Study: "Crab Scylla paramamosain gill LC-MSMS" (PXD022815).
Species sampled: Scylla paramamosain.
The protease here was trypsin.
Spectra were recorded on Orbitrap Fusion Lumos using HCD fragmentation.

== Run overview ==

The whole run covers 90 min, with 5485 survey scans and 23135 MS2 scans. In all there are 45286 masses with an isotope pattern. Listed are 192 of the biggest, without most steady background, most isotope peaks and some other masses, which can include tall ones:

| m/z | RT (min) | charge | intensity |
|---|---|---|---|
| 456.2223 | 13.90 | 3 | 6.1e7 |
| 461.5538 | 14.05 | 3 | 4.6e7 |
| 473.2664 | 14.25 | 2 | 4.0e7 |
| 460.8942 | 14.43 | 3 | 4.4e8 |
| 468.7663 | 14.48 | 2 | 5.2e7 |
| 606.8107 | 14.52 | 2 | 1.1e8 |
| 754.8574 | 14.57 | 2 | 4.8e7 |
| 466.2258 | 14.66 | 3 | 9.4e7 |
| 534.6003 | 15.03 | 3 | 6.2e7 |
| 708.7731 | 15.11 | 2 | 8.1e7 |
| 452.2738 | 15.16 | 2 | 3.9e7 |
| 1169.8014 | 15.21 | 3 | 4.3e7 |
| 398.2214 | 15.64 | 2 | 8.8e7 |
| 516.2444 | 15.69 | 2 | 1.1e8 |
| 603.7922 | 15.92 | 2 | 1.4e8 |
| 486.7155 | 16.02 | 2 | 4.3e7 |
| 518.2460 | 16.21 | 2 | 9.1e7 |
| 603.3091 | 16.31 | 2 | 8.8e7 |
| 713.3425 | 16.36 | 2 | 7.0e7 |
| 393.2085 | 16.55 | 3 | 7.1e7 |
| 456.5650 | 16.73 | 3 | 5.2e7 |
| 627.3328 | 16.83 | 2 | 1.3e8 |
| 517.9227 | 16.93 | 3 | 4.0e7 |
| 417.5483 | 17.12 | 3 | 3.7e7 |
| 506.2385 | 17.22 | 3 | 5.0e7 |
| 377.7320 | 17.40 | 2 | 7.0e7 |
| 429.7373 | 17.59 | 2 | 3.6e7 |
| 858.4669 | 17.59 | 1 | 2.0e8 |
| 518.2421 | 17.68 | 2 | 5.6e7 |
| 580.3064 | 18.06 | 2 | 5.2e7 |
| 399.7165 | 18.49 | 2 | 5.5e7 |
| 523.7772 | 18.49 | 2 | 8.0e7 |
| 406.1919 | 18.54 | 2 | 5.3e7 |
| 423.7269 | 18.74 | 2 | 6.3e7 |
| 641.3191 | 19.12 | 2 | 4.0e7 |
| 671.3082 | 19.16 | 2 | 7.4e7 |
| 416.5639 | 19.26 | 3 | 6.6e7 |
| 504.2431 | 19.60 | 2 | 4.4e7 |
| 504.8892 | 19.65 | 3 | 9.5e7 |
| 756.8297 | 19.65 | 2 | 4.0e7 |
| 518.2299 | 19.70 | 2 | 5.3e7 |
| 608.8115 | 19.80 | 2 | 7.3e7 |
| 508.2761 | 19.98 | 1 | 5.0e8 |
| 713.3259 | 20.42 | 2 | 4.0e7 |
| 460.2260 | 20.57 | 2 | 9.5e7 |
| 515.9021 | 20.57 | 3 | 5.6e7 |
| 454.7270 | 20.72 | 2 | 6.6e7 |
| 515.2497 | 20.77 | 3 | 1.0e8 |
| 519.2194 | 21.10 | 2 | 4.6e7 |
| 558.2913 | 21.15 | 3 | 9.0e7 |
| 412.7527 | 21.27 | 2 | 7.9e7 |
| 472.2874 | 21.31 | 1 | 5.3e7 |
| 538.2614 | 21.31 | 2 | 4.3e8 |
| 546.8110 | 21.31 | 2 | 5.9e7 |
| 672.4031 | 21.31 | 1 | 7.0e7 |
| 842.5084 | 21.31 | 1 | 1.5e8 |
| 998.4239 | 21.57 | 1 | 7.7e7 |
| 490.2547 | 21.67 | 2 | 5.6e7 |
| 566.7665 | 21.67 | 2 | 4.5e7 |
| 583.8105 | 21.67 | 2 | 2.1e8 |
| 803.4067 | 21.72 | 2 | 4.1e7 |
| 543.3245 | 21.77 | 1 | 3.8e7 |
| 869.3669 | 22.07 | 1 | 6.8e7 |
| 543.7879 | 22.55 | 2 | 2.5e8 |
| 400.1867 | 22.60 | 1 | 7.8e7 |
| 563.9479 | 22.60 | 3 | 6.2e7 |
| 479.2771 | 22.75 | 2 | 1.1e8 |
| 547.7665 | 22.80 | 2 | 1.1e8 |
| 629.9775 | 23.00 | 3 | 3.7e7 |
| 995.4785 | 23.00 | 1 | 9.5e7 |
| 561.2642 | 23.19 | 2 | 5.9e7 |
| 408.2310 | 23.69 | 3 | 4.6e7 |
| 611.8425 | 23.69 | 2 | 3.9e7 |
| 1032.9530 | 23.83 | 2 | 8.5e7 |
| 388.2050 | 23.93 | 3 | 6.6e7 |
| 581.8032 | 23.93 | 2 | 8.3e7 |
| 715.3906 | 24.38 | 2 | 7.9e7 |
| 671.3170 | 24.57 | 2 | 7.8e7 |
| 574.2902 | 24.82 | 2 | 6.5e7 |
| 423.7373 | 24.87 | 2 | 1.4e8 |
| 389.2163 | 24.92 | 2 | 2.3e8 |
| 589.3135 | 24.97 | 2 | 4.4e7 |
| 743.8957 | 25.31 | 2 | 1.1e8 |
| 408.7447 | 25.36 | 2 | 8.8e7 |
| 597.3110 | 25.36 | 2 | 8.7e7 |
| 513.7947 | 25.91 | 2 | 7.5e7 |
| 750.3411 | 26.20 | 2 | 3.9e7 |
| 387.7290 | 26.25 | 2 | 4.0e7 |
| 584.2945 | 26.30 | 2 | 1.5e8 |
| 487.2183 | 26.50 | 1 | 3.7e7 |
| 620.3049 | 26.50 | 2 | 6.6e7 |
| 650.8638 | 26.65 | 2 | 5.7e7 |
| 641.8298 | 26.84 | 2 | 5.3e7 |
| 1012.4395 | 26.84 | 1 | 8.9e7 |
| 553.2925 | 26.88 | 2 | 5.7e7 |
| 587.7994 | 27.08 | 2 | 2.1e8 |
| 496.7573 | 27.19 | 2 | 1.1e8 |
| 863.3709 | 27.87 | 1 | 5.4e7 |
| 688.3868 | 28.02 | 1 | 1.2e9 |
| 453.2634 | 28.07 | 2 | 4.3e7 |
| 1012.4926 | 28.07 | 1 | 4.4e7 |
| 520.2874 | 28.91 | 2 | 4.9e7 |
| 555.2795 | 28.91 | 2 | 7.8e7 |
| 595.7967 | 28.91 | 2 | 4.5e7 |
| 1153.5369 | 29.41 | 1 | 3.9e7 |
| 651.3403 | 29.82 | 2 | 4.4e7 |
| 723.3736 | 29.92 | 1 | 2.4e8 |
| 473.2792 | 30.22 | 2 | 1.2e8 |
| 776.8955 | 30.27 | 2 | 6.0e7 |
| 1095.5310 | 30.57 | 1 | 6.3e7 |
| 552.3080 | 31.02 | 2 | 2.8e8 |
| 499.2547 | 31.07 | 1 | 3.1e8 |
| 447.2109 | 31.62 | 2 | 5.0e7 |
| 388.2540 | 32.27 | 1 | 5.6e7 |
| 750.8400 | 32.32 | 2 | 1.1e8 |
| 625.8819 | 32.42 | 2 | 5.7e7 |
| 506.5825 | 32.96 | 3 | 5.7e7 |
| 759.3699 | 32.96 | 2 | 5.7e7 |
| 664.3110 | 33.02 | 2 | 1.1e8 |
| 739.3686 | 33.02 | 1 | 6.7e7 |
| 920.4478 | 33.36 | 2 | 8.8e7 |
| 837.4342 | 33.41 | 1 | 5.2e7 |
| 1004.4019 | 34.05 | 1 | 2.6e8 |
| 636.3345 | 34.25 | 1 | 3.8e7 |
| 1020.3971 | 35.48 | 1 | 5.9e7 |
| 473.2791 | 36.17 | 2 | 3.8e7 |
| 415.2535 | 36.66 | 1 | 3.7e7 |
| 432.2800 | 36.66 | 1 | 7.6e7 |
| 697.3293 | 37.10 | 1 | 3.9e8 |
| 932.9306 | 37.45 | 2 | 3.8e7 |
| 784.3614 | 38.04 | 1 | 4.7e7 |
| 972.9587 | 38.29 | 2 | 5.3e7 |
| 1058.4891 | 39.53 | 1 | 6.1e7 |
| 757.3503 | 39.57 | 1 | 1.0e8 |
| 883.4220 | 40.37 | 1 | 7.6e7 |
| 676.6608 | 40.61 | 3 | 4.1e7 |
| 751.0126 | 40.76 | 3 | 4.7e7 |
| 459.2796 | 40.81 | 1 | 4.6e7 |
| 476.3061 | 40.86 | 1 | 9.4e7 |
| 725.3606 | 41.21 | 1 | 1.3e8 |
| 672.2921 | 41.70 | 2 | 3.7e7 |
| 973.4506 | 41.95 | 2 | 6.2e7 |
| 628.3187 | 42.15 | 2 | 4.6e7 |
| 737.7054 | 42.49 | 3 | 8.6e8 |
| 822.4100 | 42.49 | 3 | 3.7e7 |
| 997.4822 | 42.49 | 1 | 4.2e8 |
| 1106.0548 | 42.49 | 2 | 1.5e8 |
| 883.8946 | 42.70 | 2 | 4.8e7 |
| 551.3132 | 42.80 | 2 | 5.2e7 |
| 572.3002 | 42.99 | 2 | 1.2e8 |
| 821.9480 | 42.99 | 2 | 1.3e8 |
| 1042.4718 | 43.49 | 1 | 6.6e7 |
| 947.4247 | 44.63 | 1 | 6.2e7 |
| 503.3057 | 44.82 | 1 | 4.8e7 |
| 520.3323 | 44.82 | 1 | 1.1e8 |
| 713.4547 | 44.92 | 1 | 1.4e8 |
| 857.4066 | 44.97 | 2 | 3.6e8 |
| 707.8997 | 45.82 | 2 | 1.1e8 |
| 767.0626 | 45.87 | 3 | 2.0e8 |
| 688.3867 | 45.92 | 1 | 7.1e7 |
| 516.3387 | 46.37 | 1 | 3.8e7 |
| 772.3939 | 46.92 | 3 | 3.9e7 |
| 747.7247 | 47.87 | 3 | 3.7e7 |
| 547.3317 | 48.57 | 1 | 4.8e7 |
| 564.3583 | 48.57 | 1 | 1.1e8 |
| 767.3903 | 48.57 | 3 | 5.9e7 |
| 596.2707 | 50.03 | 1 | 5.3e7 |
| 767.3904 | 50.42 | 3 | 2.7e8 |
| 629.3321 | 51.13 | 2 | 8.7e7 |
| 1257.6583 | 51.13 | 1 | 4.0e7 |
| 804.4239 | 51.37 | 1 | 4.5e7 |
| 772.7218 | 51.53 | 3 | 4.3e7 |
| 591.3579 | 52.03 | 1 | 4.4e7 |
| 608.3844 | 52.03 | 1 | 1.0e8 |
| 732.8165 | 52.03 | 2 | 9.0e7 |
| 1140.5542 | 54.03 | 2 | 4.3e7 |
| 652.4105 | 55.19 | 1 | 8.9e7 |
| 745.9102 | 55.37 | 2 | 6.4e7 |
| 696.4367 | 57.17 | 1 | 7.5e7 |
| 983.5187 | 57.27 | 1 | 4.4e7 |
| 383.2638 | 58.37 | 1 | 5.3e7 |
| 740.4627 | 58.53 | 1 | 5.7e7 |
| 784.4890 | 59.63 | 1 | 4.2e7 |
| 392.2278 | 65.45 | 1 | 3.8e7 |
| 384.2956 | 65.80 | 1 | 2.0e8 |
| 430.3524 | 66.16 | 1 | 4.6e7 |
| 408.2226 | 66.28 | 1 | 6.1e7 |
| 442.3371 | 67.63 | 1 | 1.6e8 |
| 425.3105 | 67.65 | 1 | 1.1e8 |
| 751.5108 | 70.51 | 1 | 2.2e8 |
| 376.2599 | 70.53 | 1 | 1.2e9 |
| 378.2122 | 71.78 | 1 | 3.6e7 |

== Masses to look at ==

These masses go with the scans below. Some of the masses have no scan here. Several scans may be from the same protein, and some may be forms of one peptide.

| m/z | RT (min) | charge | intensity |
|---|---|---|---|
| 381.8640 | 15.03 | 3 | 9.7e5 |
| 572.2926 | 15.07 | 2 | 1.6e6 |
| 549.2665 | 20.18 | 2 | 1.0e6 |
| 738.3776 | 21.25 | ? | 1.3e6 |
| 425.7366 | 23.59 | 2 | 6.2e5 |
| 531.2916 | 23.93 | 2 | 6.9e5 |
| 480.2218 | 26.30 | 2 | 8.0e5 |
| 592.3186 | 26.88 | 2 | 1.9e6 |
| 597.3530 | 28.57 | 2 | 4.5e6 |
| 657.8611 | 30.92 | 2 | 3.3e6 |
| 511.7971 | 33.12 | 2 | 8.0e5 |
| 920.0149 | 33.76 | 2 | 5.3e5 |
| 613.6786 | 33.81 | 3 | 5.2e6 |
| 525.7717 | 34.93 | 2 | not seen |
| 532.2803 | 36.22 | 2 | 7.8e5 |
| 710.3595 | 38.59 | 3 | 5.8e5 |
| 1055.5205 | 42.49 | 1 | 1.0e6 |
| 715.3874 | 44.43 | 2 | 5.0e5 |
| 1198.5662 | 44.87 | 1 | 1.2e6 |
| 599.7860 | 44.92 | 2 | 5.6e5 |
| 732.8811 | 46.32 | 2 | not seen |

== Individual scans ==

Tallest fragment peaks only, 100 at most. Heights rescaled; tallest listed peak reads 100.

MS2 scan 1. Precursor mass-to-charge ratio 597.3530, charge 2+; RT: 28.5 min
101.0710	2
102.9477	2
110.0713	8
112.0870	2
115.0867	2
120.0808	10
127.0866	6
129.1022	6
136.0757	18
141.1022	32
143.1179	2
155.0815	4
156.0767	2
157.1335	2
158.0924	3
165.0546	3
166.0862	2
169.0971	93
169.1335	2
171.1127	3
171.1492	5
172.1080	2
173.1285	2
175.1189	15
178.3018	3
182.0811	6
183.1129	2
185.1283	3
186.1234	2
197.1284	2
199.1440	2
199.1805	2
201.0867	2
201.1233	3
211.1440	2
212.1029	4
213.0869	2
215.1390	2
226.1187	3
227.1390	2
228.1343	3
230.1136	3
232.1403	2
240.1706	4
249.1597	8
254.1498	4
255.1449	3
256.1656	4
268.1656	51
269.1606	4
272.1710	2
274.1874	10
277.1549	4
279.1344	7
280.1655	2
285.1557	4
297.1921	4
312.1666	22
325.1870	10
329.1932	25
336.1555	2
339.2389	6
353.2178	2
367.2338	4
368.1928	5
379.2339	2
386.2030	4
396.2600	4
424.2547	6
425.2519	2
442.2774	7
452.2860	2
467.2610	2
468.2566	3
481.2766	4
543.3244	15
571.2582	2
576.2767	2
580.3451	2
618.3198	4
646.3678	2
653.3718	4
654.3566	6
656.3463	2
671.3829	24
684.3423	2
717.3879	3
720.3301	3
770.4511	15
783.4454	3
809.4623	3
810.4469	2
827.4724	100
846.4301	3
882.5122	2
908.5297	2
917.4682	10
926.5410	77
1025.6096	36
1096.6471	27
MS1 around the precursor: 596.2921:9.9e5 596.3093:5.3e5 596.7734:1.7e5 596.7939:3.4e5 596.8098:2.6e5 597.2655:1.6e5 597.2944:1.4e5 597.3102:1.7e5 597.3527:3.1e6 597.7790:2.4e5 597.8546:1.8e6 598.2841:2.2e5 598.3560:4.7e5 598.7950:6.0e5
Interpretation: PAVVGVQTLPGR
Posterior probability: 0.99
Source protein: Uncharacterized protein (O3P69_007563, A0AAW0UYQ3)
Peaks accounted for: 827.4724 is y8, 169.0971 is b2, 926.5410 is y9, 268.1656 is b3, 1025.6096 is y10, 141.1022 is a2, 1096.6471 is y11, 329.1932 is y3, 671.3829 is y6, 312.1666 is y3-NH3, 770.4511 is y7, 543.3244 is y5, 175.1189 is y1, 442.2774 is y4, 339.2389 is a4, 424.2547 is b5, 654.3566 is y6-NH3, 127.0866 is int. PG-CO, 171.1492 is int. VV-CO, 396.2600 is a5, 386.2030 is int. GVQT, 212.1029 is int. QT-H2O, 240.1706 is a3, 256.1656 is int. VVG, 155.0815 is int. PG, 653.3718 is y6-H2O, 285.1557 is int. GVQ, 367.2338 is b4, 230.1136 is int. QT, 171.1127 is int. AV, 158.0924 is y1-NH3, 809.4623 is y8-H2O, 228.1343 is int. VQ, 197.1284 is int. TL-H2O, 199.1440 is int. VV, 810.4469 is y8-NH3, 143.1179 is int. AV-CO, 232.1403 is y2, 908.5297 is y9-H2O, 101.0710 is immonium Q, 211.1440 is int. LP, 425.2519 is y4-NH3, 215.1390 is int. TL, 112.0870 is immonium R-NH3

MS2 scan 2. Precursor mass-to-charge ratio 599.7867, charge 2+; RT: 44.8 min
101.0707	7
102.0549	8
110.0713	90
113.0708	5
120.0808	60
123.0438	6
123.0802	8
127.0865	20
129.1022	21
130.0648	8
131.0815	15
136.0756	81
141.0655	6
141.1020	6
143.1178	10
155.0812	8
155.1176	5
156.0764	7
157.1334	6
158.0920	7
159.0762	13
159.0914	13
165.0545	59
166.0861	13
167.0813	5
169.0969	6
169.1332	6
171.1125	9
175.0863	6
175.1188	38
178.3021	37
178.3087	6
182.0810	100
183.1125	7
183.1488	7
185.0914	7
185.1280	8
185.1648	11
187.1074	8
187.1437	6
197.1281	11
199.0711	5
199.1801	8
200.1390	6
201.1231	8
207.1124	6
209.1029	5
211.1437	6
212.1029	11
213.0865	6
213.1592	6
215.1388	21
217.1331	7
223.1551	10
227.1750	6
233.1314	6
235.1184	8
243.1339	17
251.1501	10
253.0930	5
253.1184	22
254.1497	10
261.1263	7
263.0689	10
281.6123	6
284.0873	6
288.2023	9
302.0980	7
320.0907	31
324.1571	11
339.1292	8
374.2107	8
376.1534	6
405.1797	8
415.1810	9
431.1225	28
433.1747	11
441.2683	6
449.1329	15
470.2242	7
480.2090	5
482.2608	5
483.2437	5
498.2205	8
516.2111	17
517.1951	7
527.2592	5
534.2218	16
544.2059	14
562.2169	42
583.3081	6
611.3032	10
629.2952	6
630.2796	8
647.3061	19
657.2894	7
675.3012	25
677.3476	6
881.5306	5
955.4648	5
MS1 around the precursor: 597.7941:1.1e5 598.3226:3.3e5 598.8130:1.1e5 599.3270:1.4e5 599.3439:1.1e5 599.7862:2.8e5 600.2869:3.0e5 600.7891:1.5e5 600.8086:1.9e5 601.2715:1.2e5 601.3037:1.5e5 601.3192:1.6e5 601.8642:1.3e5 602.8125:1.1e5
Interpretation: IEGDM[+15.9949]IIASAY
Posterior probability: 0.99
Source protein: Large ribosomal subunit protein uL18 (O3P69_003432, A0AAW0UGN9)
Peaks accounted for: 182.0810 is y1, 136.0756 is immonium Y, 562.2169 is b5, 320.0907 is int. GDM[+15.9949], 675.3012 is b6, 253.1184 is y2, 215.1388 is a2, 647.3061 is a6, 243.1339 is b2, 534.2218 is a5, 449.1329 is int. EGDM[+15.9949], 544.2059 is b5-H2O, 433.1747 is int. GDM[+15.9949]I, 611.3032 is b6-CH4SO, 415.1810 is b4, 102.0549 is immonium E, 498.2205 is b5-CH4SO, 374.2107 is int. M[+15.9949]II, 657.2894 is b6-H2O, 302.0980 is int. EGD, 376.1534 is int. DM[+15.9949]I, 284.0873 is int. EGD-H2O

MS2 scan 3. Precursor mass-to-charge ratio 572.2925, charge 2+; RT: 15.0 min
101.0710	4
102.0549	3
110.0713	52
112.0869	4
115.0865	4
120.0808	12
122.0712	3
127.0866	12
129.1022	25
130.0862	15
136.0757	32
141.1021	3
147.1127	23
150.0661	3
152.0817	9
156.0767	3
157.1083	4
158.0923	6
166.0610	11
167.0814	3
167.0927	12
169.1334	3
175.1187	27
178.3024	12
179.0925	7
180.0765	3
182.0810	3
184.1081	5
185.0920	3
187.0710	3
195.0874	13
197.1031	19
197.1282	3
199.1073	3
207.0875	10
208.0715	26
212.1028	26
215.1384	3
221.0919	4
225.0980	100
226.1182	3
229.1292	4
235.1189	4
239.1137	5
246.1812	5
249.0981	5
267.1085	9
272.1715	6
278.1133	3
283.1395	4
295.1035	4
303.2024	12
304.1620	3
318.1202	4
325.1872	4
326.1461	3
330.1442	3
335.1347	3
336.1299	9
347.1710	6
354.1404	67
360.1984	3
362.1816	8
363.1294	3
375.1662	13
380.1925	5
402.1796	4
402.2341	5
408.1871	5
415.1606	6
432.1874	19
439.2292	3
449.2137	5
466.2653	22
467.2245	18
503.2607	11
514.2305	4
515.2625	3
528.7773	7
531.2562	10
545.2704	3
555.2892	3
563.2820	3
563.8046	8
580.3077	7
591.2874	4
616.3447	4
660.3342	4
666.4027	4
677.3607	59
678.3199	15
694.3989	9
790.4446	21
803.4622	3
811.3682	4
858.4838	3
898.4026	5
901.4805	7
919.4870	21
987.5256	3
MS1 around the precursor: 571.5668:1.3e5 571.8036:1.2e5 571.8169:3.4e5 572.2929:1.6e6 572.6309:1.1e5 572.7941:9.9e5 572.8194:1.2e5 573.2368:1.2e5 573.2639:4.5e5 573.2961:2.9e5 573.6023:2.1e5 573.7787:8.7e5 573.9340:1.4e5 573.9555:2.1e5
Interpretation: SHELPNYGVK
Posterior probability: 0.99
Source protein: Large ribosomal subunit protein uL18 (O3P69_003432, A0AAW0UGN9)
Peaks accounted for: 225.0980 is b2, 354.1404 is b3, 677.3607 is y6, 110.0713 is immonium H, 136.0757 is immonium Y, 212.1028 is int. PN, 129.1022 is y1-H2O, 147.1127 is y1, 466.2653 is y4, 790.4446 is y7, 919.4870 is y8, 432.1874 is int. PNYG, 197.1031 is a2, 467.2245 is b4, 678.3199 is b6, 130.0862 is y1-NH3, 375.1662 is int. PNY, 303.2024 is y3, 531.2562 is int. PNYGV, 207.0875 is b2-H2O, 336.1299 is b3-H2O, 267.1085 is int. HE, 362.1816 is int. HEL-H2O, 580.3077 is y5, 528.7773 is y9^2, 901.4805 is y8-H2O, 184.1081 is int. PN-CO, 898.4026 is b8, 449.2137 is b4-H2O, 239.1137 is int. HE-CO, 246.1812 is y2, 249.0981 is int. HE-H2O, 380.1925 is int. HEL, 660.3342 is y6-NH3, 221.0919 is int. YG, 325.1872 is int. LPN, 335.1347 is int. NYG, 102.0549 is immonium E, 326.1461 is a3, 563.2820 is precursor-H2O^2, 278.1133 is int. NY, 439.2292 is a4

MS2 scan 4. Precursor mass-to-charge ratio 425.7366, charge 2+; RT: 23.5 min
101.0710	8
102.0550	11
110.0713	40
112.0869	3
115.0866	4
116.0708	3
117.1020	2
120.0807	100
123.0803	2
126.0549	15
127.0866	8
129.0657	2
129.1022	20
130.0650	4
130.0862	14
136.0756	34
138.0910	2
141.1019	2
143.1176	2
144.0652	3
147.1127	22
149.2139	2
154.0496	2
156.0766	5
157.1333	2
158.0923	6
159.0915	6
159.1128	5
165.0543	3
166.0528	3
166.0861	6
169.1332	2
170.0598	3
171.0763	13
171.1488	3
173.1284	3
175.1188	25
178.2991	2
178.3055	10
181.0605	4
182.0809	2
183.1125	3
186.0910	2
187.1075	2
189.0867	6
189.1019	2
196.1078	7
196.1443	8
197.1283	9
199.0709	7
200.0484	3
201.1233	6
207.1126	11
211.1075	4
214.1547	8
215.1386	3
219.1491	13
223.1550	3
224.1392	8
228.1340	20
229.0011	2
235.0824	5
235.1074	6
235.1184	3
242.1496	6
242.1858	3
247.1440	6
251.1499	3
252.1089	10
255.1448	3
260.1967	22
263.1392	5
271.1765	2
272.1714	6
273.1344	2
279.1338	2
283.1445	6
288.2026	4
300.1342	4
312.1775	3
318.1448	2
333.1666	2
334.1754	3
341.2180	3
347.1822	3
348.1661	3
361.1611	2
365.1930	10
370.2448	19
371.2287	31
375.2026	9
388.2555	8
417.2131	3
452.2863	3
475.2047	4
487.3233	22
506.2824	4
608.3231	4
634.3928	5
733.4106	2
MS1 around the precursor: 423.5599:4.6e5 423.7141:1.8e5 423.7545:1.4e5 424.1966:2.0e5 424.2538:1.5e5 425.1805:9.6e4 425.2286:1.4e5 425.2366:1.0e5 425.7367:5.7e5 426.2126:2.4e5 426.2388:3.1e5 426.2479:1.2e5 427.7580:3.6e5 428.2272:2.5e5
Interpretation: ESFVQLK
Posterior probability: 0.90
Source protein: Platelet-derived growth factor (PDGF) family profile domain-containing protein (O3P69_016541, A0AAW0TE30)
Peaks accounted for: 120.0807 is immonium F, 371.2287 is y3-NH3, 487.3233 is y4, 260.1967 is y2, 147.1127 is y1, 129.1022 is y1-H2O, 370.2448 is y3-H2O, 130.0862 is y1-NH3, 102.0550 is a1, 375.2026 is int. FVQ, 388.2555 is y3, 101.0710 is immonium Q, 199.0709 is b2-H2O, 189.0867 is a2, 634.3928 is y5, 242.1858 is y2-H2O, 341.2180 is int. VQL, 334.1754 is int. SFV

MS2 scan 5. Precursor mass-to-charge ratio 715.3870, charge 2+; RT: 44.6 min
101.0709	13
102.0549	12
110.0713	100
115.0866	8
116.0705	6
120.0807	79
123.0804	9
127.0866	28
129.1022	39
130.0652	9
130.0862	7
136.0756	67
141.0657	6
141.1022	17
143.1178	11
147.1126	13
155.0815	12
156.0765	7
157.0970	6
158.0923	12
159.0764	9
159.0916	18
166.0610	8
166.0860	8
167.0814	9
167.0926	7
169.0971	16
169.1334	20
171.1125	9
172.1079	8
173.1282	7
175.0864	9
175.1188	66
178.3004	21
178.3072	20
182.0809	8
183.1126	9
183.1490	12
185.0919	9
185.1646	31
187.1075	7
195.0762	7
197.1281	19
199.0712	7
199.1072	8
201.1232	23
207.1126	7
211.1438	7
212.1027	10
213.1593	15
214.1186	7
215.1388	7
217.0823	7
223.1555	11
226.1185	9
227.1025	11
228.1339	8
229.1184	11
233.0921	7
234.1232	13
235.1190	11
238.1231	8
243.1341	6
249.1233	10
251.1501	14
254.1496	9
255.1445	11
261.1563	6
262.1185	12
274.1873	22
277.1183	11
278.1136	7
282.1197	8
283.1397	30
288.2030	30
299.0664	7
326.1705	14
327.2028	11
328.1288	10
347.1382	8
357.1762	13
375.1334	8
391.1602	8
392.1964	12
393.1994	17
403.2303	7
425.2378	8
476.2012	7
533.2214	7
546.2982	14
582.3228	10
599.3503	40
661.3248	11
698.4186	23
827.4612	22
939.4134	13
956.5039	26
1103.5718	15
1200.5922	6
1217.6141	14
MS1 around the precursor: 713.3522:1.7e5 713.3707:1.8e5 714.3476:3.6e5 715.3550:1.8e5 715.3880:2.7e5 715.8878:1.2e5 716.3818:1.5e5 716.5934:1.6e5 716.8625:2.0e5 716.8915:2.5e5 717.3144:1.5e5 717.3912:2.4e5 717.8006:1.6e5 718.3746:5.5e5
Interpretation: IVNFEEVPVEVR
Posterior probability: 0.99
Source protein: S1 motif domain-containing protein (O3P69_003264, A0AAW0UK70)
Peaks accounted for: 120.0807 is immonium F, 175.1188 is y1, 599.3503 is y5, 185.1646 is a2, 956.5039 is y8, 698.4186 is y6, 274.1873 is y2, 827.4612 is y7, 1103.5718 is y9, 213.1593 is b2, 326.1705 is int. EVP, 1217.6141 is y10, 158.0923 is y1-NH3, 102.0549 is immonium E, 327.2028 is b3, 582.3228 is y5-NH3, 391.1602 is int. NFE, 425.2378 is int. EVPV, 403.2303 is y3, 1200.5922 is y10-NH3

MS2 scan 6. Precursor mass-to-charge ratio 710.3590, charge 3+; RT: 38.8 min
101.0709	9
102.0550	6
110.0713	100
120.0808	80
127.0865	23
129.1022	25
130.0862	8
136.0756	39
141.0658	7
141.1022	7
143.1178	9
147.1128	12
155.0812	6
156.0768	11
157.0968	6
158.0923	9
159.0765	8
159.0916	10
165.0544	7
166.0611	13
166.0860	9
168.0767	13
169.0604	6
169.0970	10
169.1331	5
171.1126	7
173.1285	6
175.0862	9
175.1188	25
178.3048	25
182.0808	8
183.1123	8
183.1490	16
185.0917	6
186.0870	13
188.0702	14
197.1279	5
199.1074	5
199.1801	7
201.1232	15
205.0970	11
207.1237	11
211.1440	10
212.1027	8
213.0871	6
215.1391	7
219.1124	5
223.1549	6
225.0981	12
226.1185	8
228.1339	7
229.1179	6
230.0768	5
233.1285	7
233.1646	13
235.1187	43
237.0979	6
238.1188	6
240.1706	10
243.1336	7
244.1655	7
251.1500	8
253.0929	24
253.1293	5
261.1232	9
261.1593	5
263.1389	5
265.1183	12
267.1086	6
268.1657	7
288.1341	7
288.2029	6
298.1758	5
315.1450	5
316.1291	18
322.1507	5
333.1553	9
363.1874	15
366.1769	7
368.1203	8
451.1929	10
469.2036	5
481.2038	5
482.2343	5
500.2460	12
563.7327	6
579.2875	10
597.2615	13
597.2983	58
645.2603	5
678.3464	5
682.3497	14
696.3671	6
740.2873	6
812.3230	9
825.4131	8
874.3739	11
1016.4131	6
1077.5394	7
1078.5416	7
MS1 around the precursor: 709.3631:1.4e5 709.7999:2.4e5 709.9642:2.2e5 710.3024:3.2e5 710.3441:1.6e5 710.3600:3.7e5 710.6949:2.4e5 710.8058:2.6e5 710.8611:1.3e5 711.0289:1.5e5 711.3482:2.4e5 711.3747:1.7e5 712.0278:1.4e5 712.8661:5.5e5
Interpretation: IFGVM[+15.9949]K[+43.0058]GAVDGGIEVPHSEK
Posterior probability: 0.35
Source protein: Large ribosomal subunit protein uL18 (O3P69_003432, A0AAW0UGN9), if the peptide is right
Peaks accounted for: 110.0713 is immonium H, 120.0808 is immonium F, 597.2983 is y5, 129.1022 is y1-H2O, 363.1874 is y3, 233.1646 is a2, 500.2460 is y4, 147.1128 is y1, 579.2875 is y5-H2O, 451.1929 is int. PHSE, 825.4131 is y7, 130.0862 is y1-NH3, 228.1339 is int. GAV, 1078.5416 is b10+i, 1077.5394 is b10, 102.0550 is immonium E, 696.3671 is y6, 230.0768 is int. DGG, 322.1507 is int. PHS, 261.1593 is b2, 482.2343 is y4-H2O

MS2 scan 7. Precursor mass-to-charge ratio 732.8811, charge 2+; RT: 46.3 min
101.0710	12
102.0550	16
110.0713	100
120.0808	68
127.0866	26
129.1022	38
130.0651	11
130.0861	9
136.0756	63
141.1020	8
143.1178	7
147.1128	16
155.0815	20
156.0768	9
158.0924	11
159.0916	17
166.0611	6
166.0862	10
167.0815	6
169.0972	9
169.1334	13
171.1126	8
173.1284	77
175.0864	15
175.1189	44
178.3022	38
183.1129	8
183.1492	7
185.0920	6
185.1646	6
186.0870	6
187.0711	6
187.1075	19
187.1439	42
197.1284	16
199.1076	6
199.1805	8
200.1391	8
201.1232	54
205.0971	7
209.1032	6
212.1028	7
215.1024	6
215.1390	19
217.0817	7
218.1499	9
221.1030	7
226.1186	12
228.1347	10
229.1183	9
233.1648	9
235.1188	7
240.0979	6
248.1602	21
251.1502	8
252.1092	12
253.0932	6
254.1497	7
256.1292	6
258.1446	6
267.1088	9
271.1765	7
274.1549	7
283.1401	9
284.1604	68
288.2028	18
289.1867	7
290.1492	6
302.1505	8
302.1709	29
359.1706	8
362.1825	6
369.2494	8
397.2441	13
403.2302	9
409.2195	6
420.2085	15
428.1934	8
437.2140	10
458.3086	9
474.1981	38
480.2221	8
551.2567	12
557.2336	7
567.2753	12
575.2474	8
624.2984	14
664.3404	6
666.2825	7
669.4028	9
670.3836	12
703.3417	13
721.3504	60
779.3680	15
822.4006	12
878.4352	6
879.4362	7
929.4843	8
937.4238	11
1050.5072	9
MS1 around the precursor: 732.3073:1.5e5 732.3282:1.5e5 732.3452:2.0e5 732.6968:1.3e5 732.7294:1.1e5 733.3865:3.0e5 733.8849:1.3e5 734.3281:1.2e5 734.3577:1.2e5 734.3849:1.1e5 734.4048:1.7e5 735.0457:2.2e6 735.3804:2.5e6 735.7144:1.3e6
Interpretation: SLTIIDTPGFGDTK
Posterior probability: 0.99
Source protein: AAA+ ATPase domain-containing protein (O3P69_001483, A0AAW0UXR1)
Peaks accounted for: 173.1284 is a2, 284.1604 is b3-H2O, 120.0808 is immonium F, 721.3504 is y7, 201.1232 is b2, 129.1022 is y1-H2O, 474.1981 is int. PGFGD, 302.1709 is b3, 248.1602 is y2, 147.1128 is y1, 420.2085 is y4, 624.2984 is y6, 397.2441 is b4-H2O, 703.3417 is y7-H2O, 822.4006 is y8, 567.2753 is y5, 937.4238 is y9, 130.0861 is y1-NH3, 1050.5072 is y10, 575.2474 is int. PGFGDT, 302.1505 is int. PGF, 183.1129 is b2-H2O, 359.1706 is int. PGFG, 256.1292 is int. TPG

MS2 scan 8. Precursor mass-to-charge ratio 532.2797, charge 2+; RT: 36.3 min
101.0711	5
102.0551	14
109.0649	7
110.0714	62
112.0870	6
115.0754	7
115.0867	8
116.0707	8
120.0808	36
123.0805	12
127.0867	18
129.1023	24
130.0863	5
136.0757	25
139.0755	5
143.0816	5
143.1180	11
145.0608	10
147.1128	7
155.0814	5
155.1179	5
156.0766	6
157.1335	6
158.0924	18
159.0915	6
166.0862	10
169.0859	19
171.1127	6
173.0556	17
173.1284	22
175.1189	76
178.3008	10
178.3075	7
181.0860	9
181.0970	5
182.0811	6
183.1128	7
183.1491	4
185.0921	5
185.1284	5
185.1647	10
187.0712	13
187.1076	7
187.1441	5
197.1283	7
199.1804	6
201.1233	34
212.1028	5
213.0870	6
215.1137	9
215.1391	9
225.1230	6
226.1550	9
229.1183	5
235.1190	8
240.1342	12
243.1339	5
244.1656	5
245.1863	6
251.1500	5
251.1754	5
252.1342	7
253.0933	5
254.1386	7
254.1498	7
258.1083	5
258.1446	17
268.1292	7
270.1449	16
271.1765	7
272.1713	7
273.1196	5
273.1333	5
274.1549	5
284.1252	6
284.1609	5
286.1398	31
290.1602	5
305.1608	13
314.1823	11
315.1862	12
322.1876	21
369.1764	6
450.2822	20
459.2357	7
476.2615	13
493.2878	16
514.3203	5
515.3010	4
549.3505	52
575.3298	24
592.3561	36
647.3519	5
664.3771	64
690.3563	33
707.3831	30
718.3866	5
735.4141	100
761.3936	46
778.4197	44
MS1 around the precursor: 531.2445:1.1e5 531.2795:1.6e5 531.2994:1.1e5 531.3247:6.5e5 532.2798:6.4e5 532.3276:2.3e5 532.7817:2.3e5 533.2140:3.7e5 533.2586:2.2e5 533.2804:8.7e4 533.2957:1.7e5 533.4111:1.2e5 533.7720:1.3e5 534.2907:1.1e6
Interpretation: DGLADVK[+43.0058]FR
Posterior probability: 0.90
Source protein: Uncharacterized protein (O3P69_000916, A0AAW0UXI1)
Peaks accounted for: 175.1189 is y1, 761.3936 is y6-NH3, 778.4197 is y6, 592.3561 is y4, 120.0808 is immonium F, 690.3563 is y5-NH3, 286.1398 is b3, 707.3831 is y5, 575.3298 is y4-NH3, 322.1876 is y2, 158.0924 is y1-NH3, 173.0556 is b2, 258.1446 is a3, 493.2878 is y3, 476.2615 is y3-NH3, 305.1608 is y2-NH3, 145.0608 is a2, 268.1292 is b3-H2O, 112.0870 is immonium R-NH3

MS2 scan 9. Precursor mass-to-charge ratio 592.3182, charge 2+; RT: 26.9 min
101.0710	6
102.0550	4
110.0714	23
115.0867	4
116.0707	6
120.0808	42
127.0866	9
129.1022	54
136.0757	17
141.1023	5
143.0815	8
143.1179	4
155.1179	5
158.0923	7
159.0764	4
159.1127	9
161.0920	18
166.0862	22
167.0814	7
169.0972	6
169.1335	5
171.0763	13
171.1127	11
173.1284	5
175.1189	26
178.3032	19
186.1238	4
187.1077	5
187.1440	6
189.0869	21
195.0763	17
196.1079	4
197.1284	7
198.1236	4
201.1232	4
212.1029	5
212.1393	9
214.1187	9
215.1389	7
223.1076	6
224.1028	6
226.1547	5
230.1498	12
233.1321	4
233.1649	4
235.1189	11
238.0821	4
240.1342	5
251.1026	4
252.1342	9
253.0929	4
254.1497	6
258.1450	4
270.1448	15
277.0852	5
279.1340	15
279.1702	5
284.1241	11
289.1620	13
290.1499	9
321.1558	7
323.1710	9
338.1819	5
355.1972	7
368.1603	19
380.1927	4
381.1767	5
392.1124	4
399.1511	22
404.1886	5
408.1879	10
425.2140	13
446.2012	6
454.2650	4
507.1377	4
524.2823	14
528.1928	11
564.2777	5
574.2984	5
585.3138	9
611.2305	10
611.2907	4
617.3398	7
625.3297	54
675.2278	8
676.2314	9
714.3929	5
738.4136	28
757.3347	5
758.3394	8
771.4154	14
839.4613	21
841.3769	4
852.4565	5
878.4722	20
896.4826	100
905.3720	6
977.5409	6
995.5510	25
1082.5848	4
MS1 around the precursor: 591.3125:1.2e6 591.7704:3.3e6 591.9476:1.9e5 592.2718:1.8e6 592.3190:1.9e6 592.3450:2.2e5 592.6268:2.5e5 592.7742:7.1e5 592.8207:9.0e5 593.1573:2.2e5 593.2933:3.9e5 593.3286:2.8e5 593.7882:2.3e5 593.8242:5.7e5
Interpretation: TSVGTITVSYR
Posterior probability: 0.99
Source protein: Uncharacterized protein (O3P69_000916, A0AAW0UXI1)
Peaks accounted for: 896.4826 is y8, 625.3297 is y5, 738.4136 is y6, 175.1189 is y1, 995.5510 is y9, 839.4613 is y7, 189.0869 is b2, 878.4722 is y8-H2O, 161.0920 is a2, 136.0757 is immonium Y, 270.1448 is b3-H2O, 524.2823 is y4, 171.0763 is b2-H2O, 425.2140 is y3, 408.1879 is y3-NH3, 158.0923 is y1-NH3, 321.1558 is y2-NH3, 977.5409 is y9-H2O, 240.1342 is int. VGT-H2O, 338.1819 is y2, 1082.5848 is y10, 258.1450 is int. VGT

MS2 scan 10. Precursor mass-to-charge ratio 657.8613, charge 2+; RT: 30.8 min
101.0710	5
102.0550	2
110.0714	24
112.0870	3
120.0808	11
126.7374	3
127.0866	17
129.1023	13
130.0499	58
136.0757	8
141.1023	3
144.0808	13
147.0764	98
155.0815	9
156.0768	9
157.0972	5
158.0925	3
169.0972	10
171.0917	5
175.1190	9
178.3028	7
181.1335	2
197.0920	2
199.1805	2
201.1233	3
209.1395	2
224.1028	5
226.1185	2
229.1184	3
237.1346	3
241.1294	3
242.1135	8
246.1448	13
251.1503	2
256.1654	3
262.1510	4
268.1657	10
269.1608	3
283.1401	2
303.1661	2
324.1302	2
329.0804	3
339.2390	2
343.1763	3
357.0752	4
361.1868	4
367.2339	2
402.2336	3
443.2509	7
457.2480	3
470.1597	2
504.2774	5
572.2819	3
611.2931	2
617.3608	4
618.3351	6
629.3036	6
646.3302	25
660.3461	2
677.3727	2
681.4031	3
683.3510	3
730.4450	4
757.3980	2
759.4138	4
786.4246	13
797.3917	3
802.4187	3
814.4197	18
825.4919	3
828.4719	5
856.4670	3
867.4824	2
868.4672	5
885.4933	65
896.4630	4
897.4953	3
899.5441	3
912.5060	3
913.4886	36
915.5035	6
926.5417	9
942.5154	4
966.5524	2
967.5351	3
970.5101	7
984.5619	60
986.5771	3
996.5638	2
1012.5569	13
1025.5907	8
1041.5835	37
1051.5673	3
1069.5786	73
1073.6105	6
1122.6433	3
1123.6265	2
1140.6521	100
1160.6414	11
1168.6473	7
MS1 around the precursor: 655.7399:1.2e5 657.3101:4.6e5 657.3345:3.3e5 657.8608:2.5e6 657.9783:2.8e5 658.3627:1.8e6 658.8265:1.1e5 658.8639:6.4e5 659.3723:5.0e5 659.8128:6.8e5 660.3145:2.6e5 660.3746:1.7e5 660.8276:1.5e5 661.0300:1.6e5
Interpretation: GPSFTRPAVVGVQ
Posterior probability: 0.99
Source protein: Uncharacterized protein (O3P69_007563, A0AAW0UYQ3)
Peaks accounted for: 1140.6521 is a12, 147.0764 is y1, 1069.5786 is b11, 885.4933 is a9, 984.5619 is a10, 130.0499 is y1-NH3, 1041.5835 is a11, 913.4886 is b9, 646.3302 is b6, 814.4197 is b8, 127.0866 is a2, 1012.5569 is b10, 129.1023 is int. VG-CO, 246.1448 is y2, 786.4246 is a8, 1160.6414 is y11, 120.0808 is immonium F, 268.1657 is int. PAV, 169.0972 is int. PA, 926.5417 is y9, 155.0815 is b2, 242.1135 is b3, 1168.6473 is b12, 1073.6105 is y10, 629.3036 is b6-NH3, 618.3351 is a6, 101.0710 is immonium Q, 157.0972 is int. VG, 224.1028 is b3-H2O, 896.4630 is b9-NH3, 825.4919 is y8, 141.1023 is int. PA-CO, 229.1184 is y2-NH3, 256.1654 is int. VVG, 457.2480 is b9^2, 1051.5673 is b11-H2O, 112.0870 is immonium R-NH3, 402.2336 is y4, 797.3917 is b8-NH3, 367.2339 is int. PAVV, 303.1661 is y3

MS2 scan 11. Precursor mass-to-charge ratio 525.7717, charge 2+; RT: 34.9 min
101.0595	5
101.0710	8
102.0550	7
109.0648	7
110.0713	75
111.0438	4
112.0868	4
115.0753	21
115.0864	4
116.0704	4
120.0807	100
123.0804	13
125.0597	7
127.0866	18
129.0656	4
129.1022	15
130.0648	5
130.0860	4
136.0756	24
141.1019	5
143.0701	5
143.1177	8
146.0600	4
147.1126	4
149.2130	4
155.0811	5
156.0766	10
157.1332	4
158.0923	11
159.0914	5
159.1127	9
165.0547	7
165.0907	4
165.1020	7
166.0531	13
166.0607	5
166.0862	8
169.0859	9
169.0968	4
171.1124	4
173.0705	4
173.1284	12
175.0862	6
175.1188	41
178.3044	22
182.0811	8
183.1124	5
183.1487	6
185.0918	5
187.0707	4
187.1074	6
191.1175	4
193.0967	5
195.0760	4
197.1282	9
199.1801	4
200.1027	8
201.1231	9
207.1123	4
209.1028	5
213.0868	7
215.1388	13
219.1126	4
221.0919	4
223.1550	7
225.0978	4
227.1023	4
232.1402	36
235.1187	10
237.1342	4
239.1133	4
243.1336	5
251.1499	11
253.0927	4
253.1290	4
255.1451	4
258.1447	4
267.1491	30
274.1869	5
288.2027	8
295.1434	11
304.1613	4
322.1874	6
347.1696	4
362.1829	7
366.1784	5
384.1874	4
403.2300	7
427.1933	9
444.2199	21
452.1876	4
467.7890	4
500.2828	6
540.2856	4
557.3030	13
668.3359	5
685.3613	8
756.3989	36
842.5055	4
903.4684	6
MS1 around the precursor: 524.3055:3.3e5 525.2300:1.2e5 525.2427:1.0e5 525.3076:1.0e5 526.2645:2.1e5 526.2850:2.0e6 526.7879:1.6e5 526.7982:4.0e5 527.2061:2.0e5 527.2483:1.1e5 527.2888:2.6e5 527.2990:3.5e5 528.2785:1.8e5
Interpretation: FFAQLPDGR
Posterior probability: 0.99
Source protein: Uncharacterized protein (O3P69_016074, A0AAW0TCB4)
Peaks accounted for: 120.0807 is immonium F, 175.1188 is y1, 232.1402 is y2, 756.3989 is y7, 267.1491 is a2, 444.2199 is y4, 557.3030 is y5, 295.1434 is b2, 158.0923 is y1-NH3, 427.1933 is y4-NH3, 685.3613 is y6, 101.0710 is immonium Q, 903.4684 is y8, 366.1784 is b3, 668.3359 is y6-NH3, 112.0868 is immonium R-NH3, 347.1696 is y3

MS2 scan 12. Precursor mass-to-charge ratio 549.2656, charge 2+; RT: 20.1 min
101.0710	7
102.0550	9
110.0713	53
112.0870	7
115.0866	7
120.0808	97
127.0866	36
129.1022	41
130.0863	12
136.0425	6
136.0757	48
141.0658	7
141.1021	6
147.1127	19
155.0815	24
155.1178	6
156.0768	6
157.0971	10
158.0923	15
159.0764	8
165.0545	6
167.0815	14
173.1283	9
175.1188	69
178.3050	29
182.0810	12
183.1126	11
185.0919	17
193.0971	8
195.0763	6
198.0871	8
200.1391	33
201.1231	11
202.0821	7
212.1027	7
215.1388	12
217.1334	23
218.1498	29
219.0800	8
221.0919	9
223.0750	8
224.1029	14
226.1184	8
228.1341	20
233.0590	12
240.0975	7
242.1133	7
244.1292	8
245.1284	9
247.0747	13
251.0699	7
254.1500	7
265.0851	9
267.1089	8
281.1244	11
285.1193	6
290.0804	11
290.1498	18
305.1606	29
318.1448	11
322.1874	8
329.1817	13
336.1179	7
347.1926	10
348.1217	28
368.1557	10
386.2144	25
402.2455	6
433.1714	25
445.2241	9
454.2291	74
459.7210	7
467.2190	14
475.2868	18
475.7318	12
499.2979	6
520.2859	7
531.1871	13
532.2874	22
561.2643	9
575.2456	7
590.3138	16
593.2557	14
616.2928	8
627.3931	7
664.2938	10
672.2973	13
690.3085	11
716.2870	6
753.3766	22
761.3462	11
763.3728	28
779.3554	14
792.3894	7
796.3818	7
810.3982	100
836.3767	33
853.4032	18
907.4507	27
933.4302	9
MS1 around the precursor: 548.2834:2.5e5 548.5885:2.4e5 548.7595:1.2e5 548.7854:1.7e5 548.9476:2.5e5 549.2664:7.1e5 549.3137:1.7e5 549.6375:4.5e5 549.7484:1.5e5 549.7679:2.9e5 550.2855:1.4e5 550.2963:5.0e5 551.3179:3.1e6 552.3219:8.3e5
Interpretation: no reliable match

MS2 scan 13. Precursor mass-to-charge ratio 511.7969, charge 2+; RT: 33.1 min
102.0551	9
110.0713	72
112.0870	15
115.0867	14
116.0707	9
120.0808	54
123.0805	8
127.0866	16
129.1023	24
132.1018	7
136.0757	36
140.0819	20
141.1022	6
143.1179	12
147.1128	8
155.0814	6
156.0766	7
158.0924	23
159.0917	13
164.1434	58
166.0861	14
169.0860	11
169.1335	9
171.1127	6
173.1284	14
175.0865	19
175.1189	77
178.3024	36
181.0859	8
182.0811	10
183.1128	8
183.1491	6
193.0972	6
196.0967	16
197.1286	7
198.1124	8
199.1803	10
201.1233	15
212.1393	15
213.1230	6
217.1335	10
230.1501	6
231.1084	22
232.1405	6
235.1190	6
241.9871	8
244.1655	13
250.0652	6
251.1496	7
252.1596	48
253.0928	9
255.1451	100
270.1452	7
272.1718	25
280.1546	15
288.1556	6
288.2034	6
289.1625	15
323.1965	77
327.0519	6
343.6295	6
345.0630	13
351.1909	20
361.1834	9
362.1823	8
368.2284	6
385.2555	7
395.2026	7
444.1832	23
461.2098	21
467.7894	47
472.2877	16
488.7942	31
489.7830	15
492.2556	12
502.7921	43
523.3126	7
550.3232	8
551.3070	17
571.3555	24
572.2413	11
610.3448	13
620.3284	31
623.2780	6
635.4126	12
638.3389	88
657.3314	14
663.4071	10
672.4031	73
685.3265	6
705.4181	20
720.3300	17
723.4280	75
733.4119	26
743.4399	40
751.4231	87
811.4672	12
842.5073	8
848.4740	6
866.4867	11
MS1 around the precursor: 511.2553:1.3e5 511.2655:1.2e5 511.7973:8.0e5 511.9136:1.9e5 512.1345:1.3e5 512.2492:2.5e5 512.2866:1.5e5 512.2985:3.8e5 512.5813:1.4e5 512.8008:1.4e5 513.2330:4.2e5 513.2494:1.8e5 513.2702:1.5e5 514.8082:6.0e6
Interpretation: HWKSVIPR
Posterior probability: 0.65
Source protein: MHD domain-containing protein (O3P69_001438, A0AAW0V080), if the peptide is right
Peaks accounted for: 255.1451 is y2-NH3, 638.3389 is b5, 751.4231 is b6, 175.1189 is y1, 723.4280 is a6, 110.0713 is immonium H, 502.7921 is precursor-H2O^2, 620.3284 is b5-H2O, 733.4119 is b6-H2O, 272.1718 is y2, 571.3555 is y5, 158.0924 is y1-NH3, 112.0870 is immonium R-NH3, 610.3448 is a5, 159.0917 is immonium W, 385.2555 is y3, 368.2284 is y3-NH3, 848.4740 is b7

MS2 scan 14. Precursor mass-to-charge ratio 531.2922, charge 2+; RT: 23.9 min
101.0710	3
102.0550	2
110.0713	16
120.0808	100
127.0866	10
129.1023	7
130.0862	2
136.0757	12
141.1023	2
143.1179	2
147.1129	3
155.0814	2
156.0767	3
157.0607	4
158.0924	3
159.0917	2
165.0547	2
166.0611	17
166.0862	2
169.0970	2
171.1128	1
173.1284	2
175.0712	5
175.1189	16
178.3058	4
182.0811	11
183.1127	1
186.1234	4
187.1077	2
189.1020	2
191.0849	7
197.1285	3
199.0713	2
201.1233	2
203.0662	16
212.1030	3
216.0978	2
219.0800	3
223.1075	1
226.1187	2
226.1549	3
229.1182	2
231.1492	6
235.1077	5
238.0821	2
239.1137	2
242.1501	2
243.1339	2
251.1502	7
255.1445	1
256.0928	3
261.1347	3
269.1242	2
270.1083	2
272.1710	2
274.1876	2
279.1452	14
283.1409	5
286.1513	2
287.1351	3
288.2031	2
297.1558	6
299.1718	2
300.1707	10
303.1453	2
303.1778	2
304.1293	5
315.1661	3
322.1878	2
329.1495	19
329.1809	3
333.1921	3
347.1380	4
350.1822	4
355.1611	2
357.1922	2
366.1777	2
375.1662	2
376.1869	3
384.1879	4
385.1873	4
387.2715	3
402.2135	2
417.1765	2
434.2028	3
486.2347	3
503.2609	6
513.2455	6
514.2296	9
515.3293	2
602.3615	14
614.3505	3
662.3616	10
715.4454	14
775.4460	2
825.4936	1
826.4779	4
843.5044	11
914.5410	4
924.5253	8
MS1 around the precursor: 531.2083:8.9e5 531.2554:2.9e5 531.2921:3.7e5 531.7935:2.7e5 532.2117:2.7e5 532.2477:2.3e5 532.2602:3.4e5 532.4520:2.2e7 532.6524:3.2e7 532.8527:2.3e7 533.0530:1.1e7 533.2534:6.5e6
Interpretation: M[+15.9949]AQLSQLVR
Posterior probability: 0.99
Source protein: Vinculin (O3P69_016354, A0AAW0TDW0)
Peaks accounted for: 175.1189 is y1, 715.4454 is y6, 602.3615 is y5, 843.5044 is y7, 191.0849 is a2, 283.1409 is b3-CH4SO, 826.4779 is y7-NH3, 914.5410 is y8, 347.1380 is b3, 101.0710 is immonium Q, 158.0924 is y1-NH3, 219.0800 is b2, 387.2715 is y3, 515.3293 is y4, 274.1876 is y2, 155.0814 is b2-CH4SO, 825.4936 is y7-H2O

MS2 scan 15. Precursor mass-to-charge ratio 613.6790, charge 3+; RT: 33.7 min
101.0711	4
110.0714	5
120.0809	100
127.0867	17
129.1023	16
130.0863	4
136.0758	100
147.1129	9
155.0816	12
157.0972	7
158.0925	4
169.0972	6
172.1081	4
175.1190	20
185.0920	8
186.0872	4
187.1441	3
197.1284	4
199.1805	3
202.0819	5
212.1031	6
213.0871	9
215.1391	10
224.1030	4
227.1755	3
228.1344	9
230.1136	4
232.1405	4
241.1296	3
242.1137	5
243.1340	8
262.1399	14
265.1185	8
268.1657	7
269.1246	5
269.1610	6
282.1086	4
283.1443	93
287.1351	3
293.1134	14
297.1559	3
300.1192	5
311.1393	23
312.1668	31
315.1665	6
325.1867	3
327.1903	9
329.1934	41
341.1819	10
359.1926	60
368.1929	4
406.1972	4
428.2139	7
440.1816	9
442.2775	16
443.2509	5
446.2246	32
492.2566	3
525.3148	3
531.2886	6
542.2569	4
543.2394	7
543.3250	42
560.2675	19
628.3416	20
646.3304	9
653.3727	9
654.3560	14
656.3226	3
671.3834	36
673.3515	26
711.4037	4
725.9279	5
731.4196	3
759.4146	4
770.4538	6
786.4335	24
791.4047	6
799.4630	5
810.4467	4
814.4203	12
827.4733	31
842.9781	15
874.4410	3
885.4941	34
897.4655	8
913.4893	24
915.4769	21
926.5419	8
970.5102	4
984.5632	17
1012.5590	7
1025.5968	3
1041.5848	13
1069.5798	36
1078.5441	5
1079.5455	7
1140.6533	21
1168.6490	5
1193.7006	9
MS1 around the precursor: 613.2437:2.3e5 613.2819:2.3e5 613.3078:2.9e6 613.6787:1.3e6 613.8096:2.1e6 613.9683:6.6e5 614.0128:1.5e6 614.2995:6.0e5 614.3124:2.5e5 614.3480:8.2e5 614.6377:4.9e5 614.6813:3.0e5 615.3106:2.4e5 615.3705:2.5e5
Against scan 10, the neutral mass is about 524.31 Da heavier. Recurring here: scan 10's b2, b3, b6, b8, b9, b10, b11 and b12. Moved by the same mass: that scan's y1 to 671.3834 (y6 here), y2 to 770.4538 (y7 here), y3 to 827.4733 (y8 here), y4 to 926.5419 (y9 here).
Interpretation: GPSFTRPAVVGVQTLPGR
Posterior probability: 0.99
Source protein: Uncharacterized protein (O3P69_007563, A0AAW0UYQ3)
Peaks accounted for: 120.0809 is immonium F, 543.3250 is y5, 329.1934 is y3, 671.3834 is y6, 1069.5798 is b11, 885.4941 is a9, 312.1668 is y3-NH3, 827.4733 is y8, 913.4893 is b9, 1140.6533 is a12, 175.1190 is y1, 127.0867 is a2, 984.5632 is a10, 129.1023 is int. VG-CO, 442.2775 is y4, 842.9781 is y16^2, 654.3560 is y6-NH3, 1041.5848 is a11, 814.4203 is b8, 155.0816 is b2, 215.1391 is int. TL, 1193.7006 is y12, 228.1344 is int. VQ, 327.1903 is y6-H2O^2, 646.3304 is b6, 653.3727 is y6-H2O, 926.5419 is y9, 185.0920 is int. PS, 1012.5590 is b10, 157.0972 is int. VG, 268.1657 is int. PAV, 770.4538 is y7, 212.1031 is int. QT-H2O, 169.0972 is int. PA, 1168.6490 is b12, 799.4630 is y15^2, 242.1137 is b3, 725.9279 is y14^2, 197.1284 is int. TL-H2O, 101.0711 is immonium Q, 810.4467 is y8-NH3, 158.0925 is y1-NH3, 232.1405 is y2, 224.1030 is b3-H2O, 230.1136 is int. QT, 525.3148 is y5-H2O, 187.1441 is int. TL-CO, 492.2566 is int. SFTR

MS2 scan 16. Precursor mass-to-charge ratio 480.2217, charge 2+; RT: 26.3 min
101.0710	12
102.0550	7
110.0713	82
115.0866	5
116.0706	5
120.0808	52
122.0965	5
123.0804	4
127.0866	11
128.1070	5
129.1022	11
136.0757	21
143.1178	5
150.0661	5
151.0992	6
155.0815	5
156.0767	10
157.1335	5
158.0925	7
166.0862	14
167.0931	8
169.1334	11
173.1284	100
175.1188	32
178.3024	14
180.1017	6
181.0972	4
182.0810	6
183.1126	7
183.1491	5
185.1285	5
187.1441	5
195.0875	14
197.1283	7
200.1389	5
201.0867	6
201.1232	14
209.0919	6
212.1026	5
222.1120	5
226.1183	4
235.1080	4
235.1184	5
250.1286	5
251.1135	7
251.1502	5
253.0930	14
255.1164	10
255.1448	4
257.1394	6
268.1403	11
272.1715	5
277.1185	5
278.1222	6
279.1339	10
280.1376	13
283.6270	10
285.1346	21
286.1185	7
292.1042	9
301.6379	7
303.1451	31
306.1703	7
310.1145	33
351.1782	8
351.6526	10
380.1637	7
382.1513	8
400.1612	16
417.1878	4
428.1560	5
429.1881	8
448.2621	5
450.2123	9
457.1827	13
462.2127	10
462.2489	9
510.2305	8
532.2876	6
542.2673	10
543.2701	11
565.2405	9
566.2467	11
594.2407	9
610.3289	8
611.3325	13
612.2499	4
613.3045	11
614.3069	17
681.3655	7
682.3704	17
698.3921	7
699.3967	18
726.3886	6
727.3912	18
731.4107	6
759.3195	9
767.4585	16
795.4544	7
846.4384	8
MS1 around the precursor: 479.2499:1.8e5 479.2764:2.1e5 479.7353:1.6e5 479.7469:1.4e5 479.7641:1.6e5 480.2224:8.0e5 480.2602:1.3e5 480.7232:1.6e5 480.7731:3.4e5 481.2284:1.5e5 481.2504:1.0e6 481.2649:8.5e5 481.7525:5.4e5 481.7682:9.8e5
Interpretation: SLGHDFHF
Posterior probability: 0.85
Source protein: 15-hydroxyprostaglandin dehydrogenase [NAD(+)] (O3P69_006842, A0AAW0U176)
Peaks accounted for: 173.1284 is a2, 110.0713 is immonium H, 120.0808 is immonium F, 310.1145 is int. GHD, 303.1451 is y2, 285.1346 is y2-H2O, 400.1612 is int. HDF, 201.1232 is b2, 166.0862 is y1, 457.1827 is int. GHDF, 351.6526 is y5^2, 450.2123 is y3, 565.2405 is y4, 759.3195 is y6, 510.2305 is b5, 380.1637 is y6^2, 183.1126 is b2-H2O

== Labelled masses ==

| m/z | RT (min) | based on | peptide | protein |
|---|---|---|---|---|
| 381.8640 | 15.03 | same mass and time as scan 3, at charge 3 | SHELPNYGVK | Large ribosomal subunit protein uL18 (A0AAW0UGN9) |
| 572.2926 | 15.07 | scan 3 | SHELPNYGVK | Large ribosomal subunit protein uL18 (A0AAW0UGN9) |
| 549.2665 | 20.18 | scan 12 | unassigned | - |
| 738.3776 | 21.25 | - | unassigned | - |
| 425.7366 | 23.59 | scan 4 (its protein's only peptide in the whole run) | ESFVQLK | Platelet-derived growth factor (PDGF) family profile domain-containing protein (A0AAW0TE30) (rests on one peptide) |
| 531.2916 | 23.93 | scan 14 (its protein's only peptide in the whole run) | M[+15.9949]AQLSQLVR | Vinculin (A0AAW0TDW0) (rests on one peptide) |
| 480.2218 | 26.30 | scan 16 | SLGHDFHF | 15-hydroxyprostaglandin dehydrogenase [NAD(+)] (A0AAW0U176) |
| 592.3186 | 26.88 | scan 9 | TSVGTITVSYR | Uncharacterized protein (A0AAW0UXI1) |
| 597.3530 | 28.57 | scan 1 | PAVVGVQTLPGR | Uncharacterized protein (A0AAW0UYQ3) |
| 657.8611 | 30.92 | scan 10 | GPSFTRPAVVGVQ | Uncharacterized protein (A0AAW0UYQ3) |
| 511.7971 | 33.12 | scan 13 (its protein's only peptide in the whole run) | HWKSVIPR (uncertain) | MHD domain-containing protein (A0AAW0V080), if the peptide is right (rests on one peptide) |
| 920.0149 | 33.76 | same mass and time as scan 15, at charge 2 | GPSFTRPAVVGVQTLPGR | Uncharacterized protein (A0AAW0UYQ3) |
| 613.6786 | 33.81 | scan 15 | GPSFTRPAVVGVQTLPGR | Uncharacterized protein (A0AAW0UYQ3) |
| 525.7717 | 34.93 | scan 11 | FFAQLPDGR | Uncharacterized protein (A0AAW0TCB4) |
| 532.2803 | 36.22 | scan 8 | DGLADVK[+43.0058]FR | Uncharacterized protein (A0AAW0UXI1) |
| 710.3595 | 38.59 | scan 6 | IFGVM[+15.9949]K[+43.0058]GAVDGGIEVPHSEK (only a guess) | Large ribosomal subunit protein uL18 (A0AAW0UGN9), if the peptide is right |
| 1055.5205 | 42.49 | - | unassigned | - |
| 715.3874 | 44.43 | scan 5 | IVNFEEVPVEVR | S1 motif domain-containing protein (A0AAW0UK70) |
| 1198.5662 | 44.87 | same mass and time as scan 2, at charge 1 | IEGDM[+15.9949]IIASAY | Large ribosomal subunit protein uL18 (A0AAW0UGN9) |
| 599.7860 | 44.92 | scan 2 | IEGDM[+15.9949]IIASAY | Large ribosomal subunit protein uL18 (A0AAW0UGN9) |
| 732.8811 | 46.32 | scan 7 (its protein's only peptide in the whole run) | SLTIIDTPGFGDTK | AAA+ ATPase domain-containing protein (A0AAW0UXR1) (rests on one peptide) |

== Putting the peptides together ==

- Scans 1, 10 and 15: 3 peptides of Uncharacterized protein (O3P69_007563, A0AAW0UYQ3). These scans cover residues 37-54 of its 132 residues.
- Scans 2 and 3: 2 peptides of Large ribosomal subunit protein uL18 (O3P69_003432, A0AAW0UGN9). These scans cover residues 69-89 of its 305 residues. Scan 6 may belong here too.
- Scans 8 and 9: 2 peptides of Uncharacterized protein (O3P69_000916, A0AAW0UXI1). These scans cover residues 227-237 and 245-253 of its 438 residues.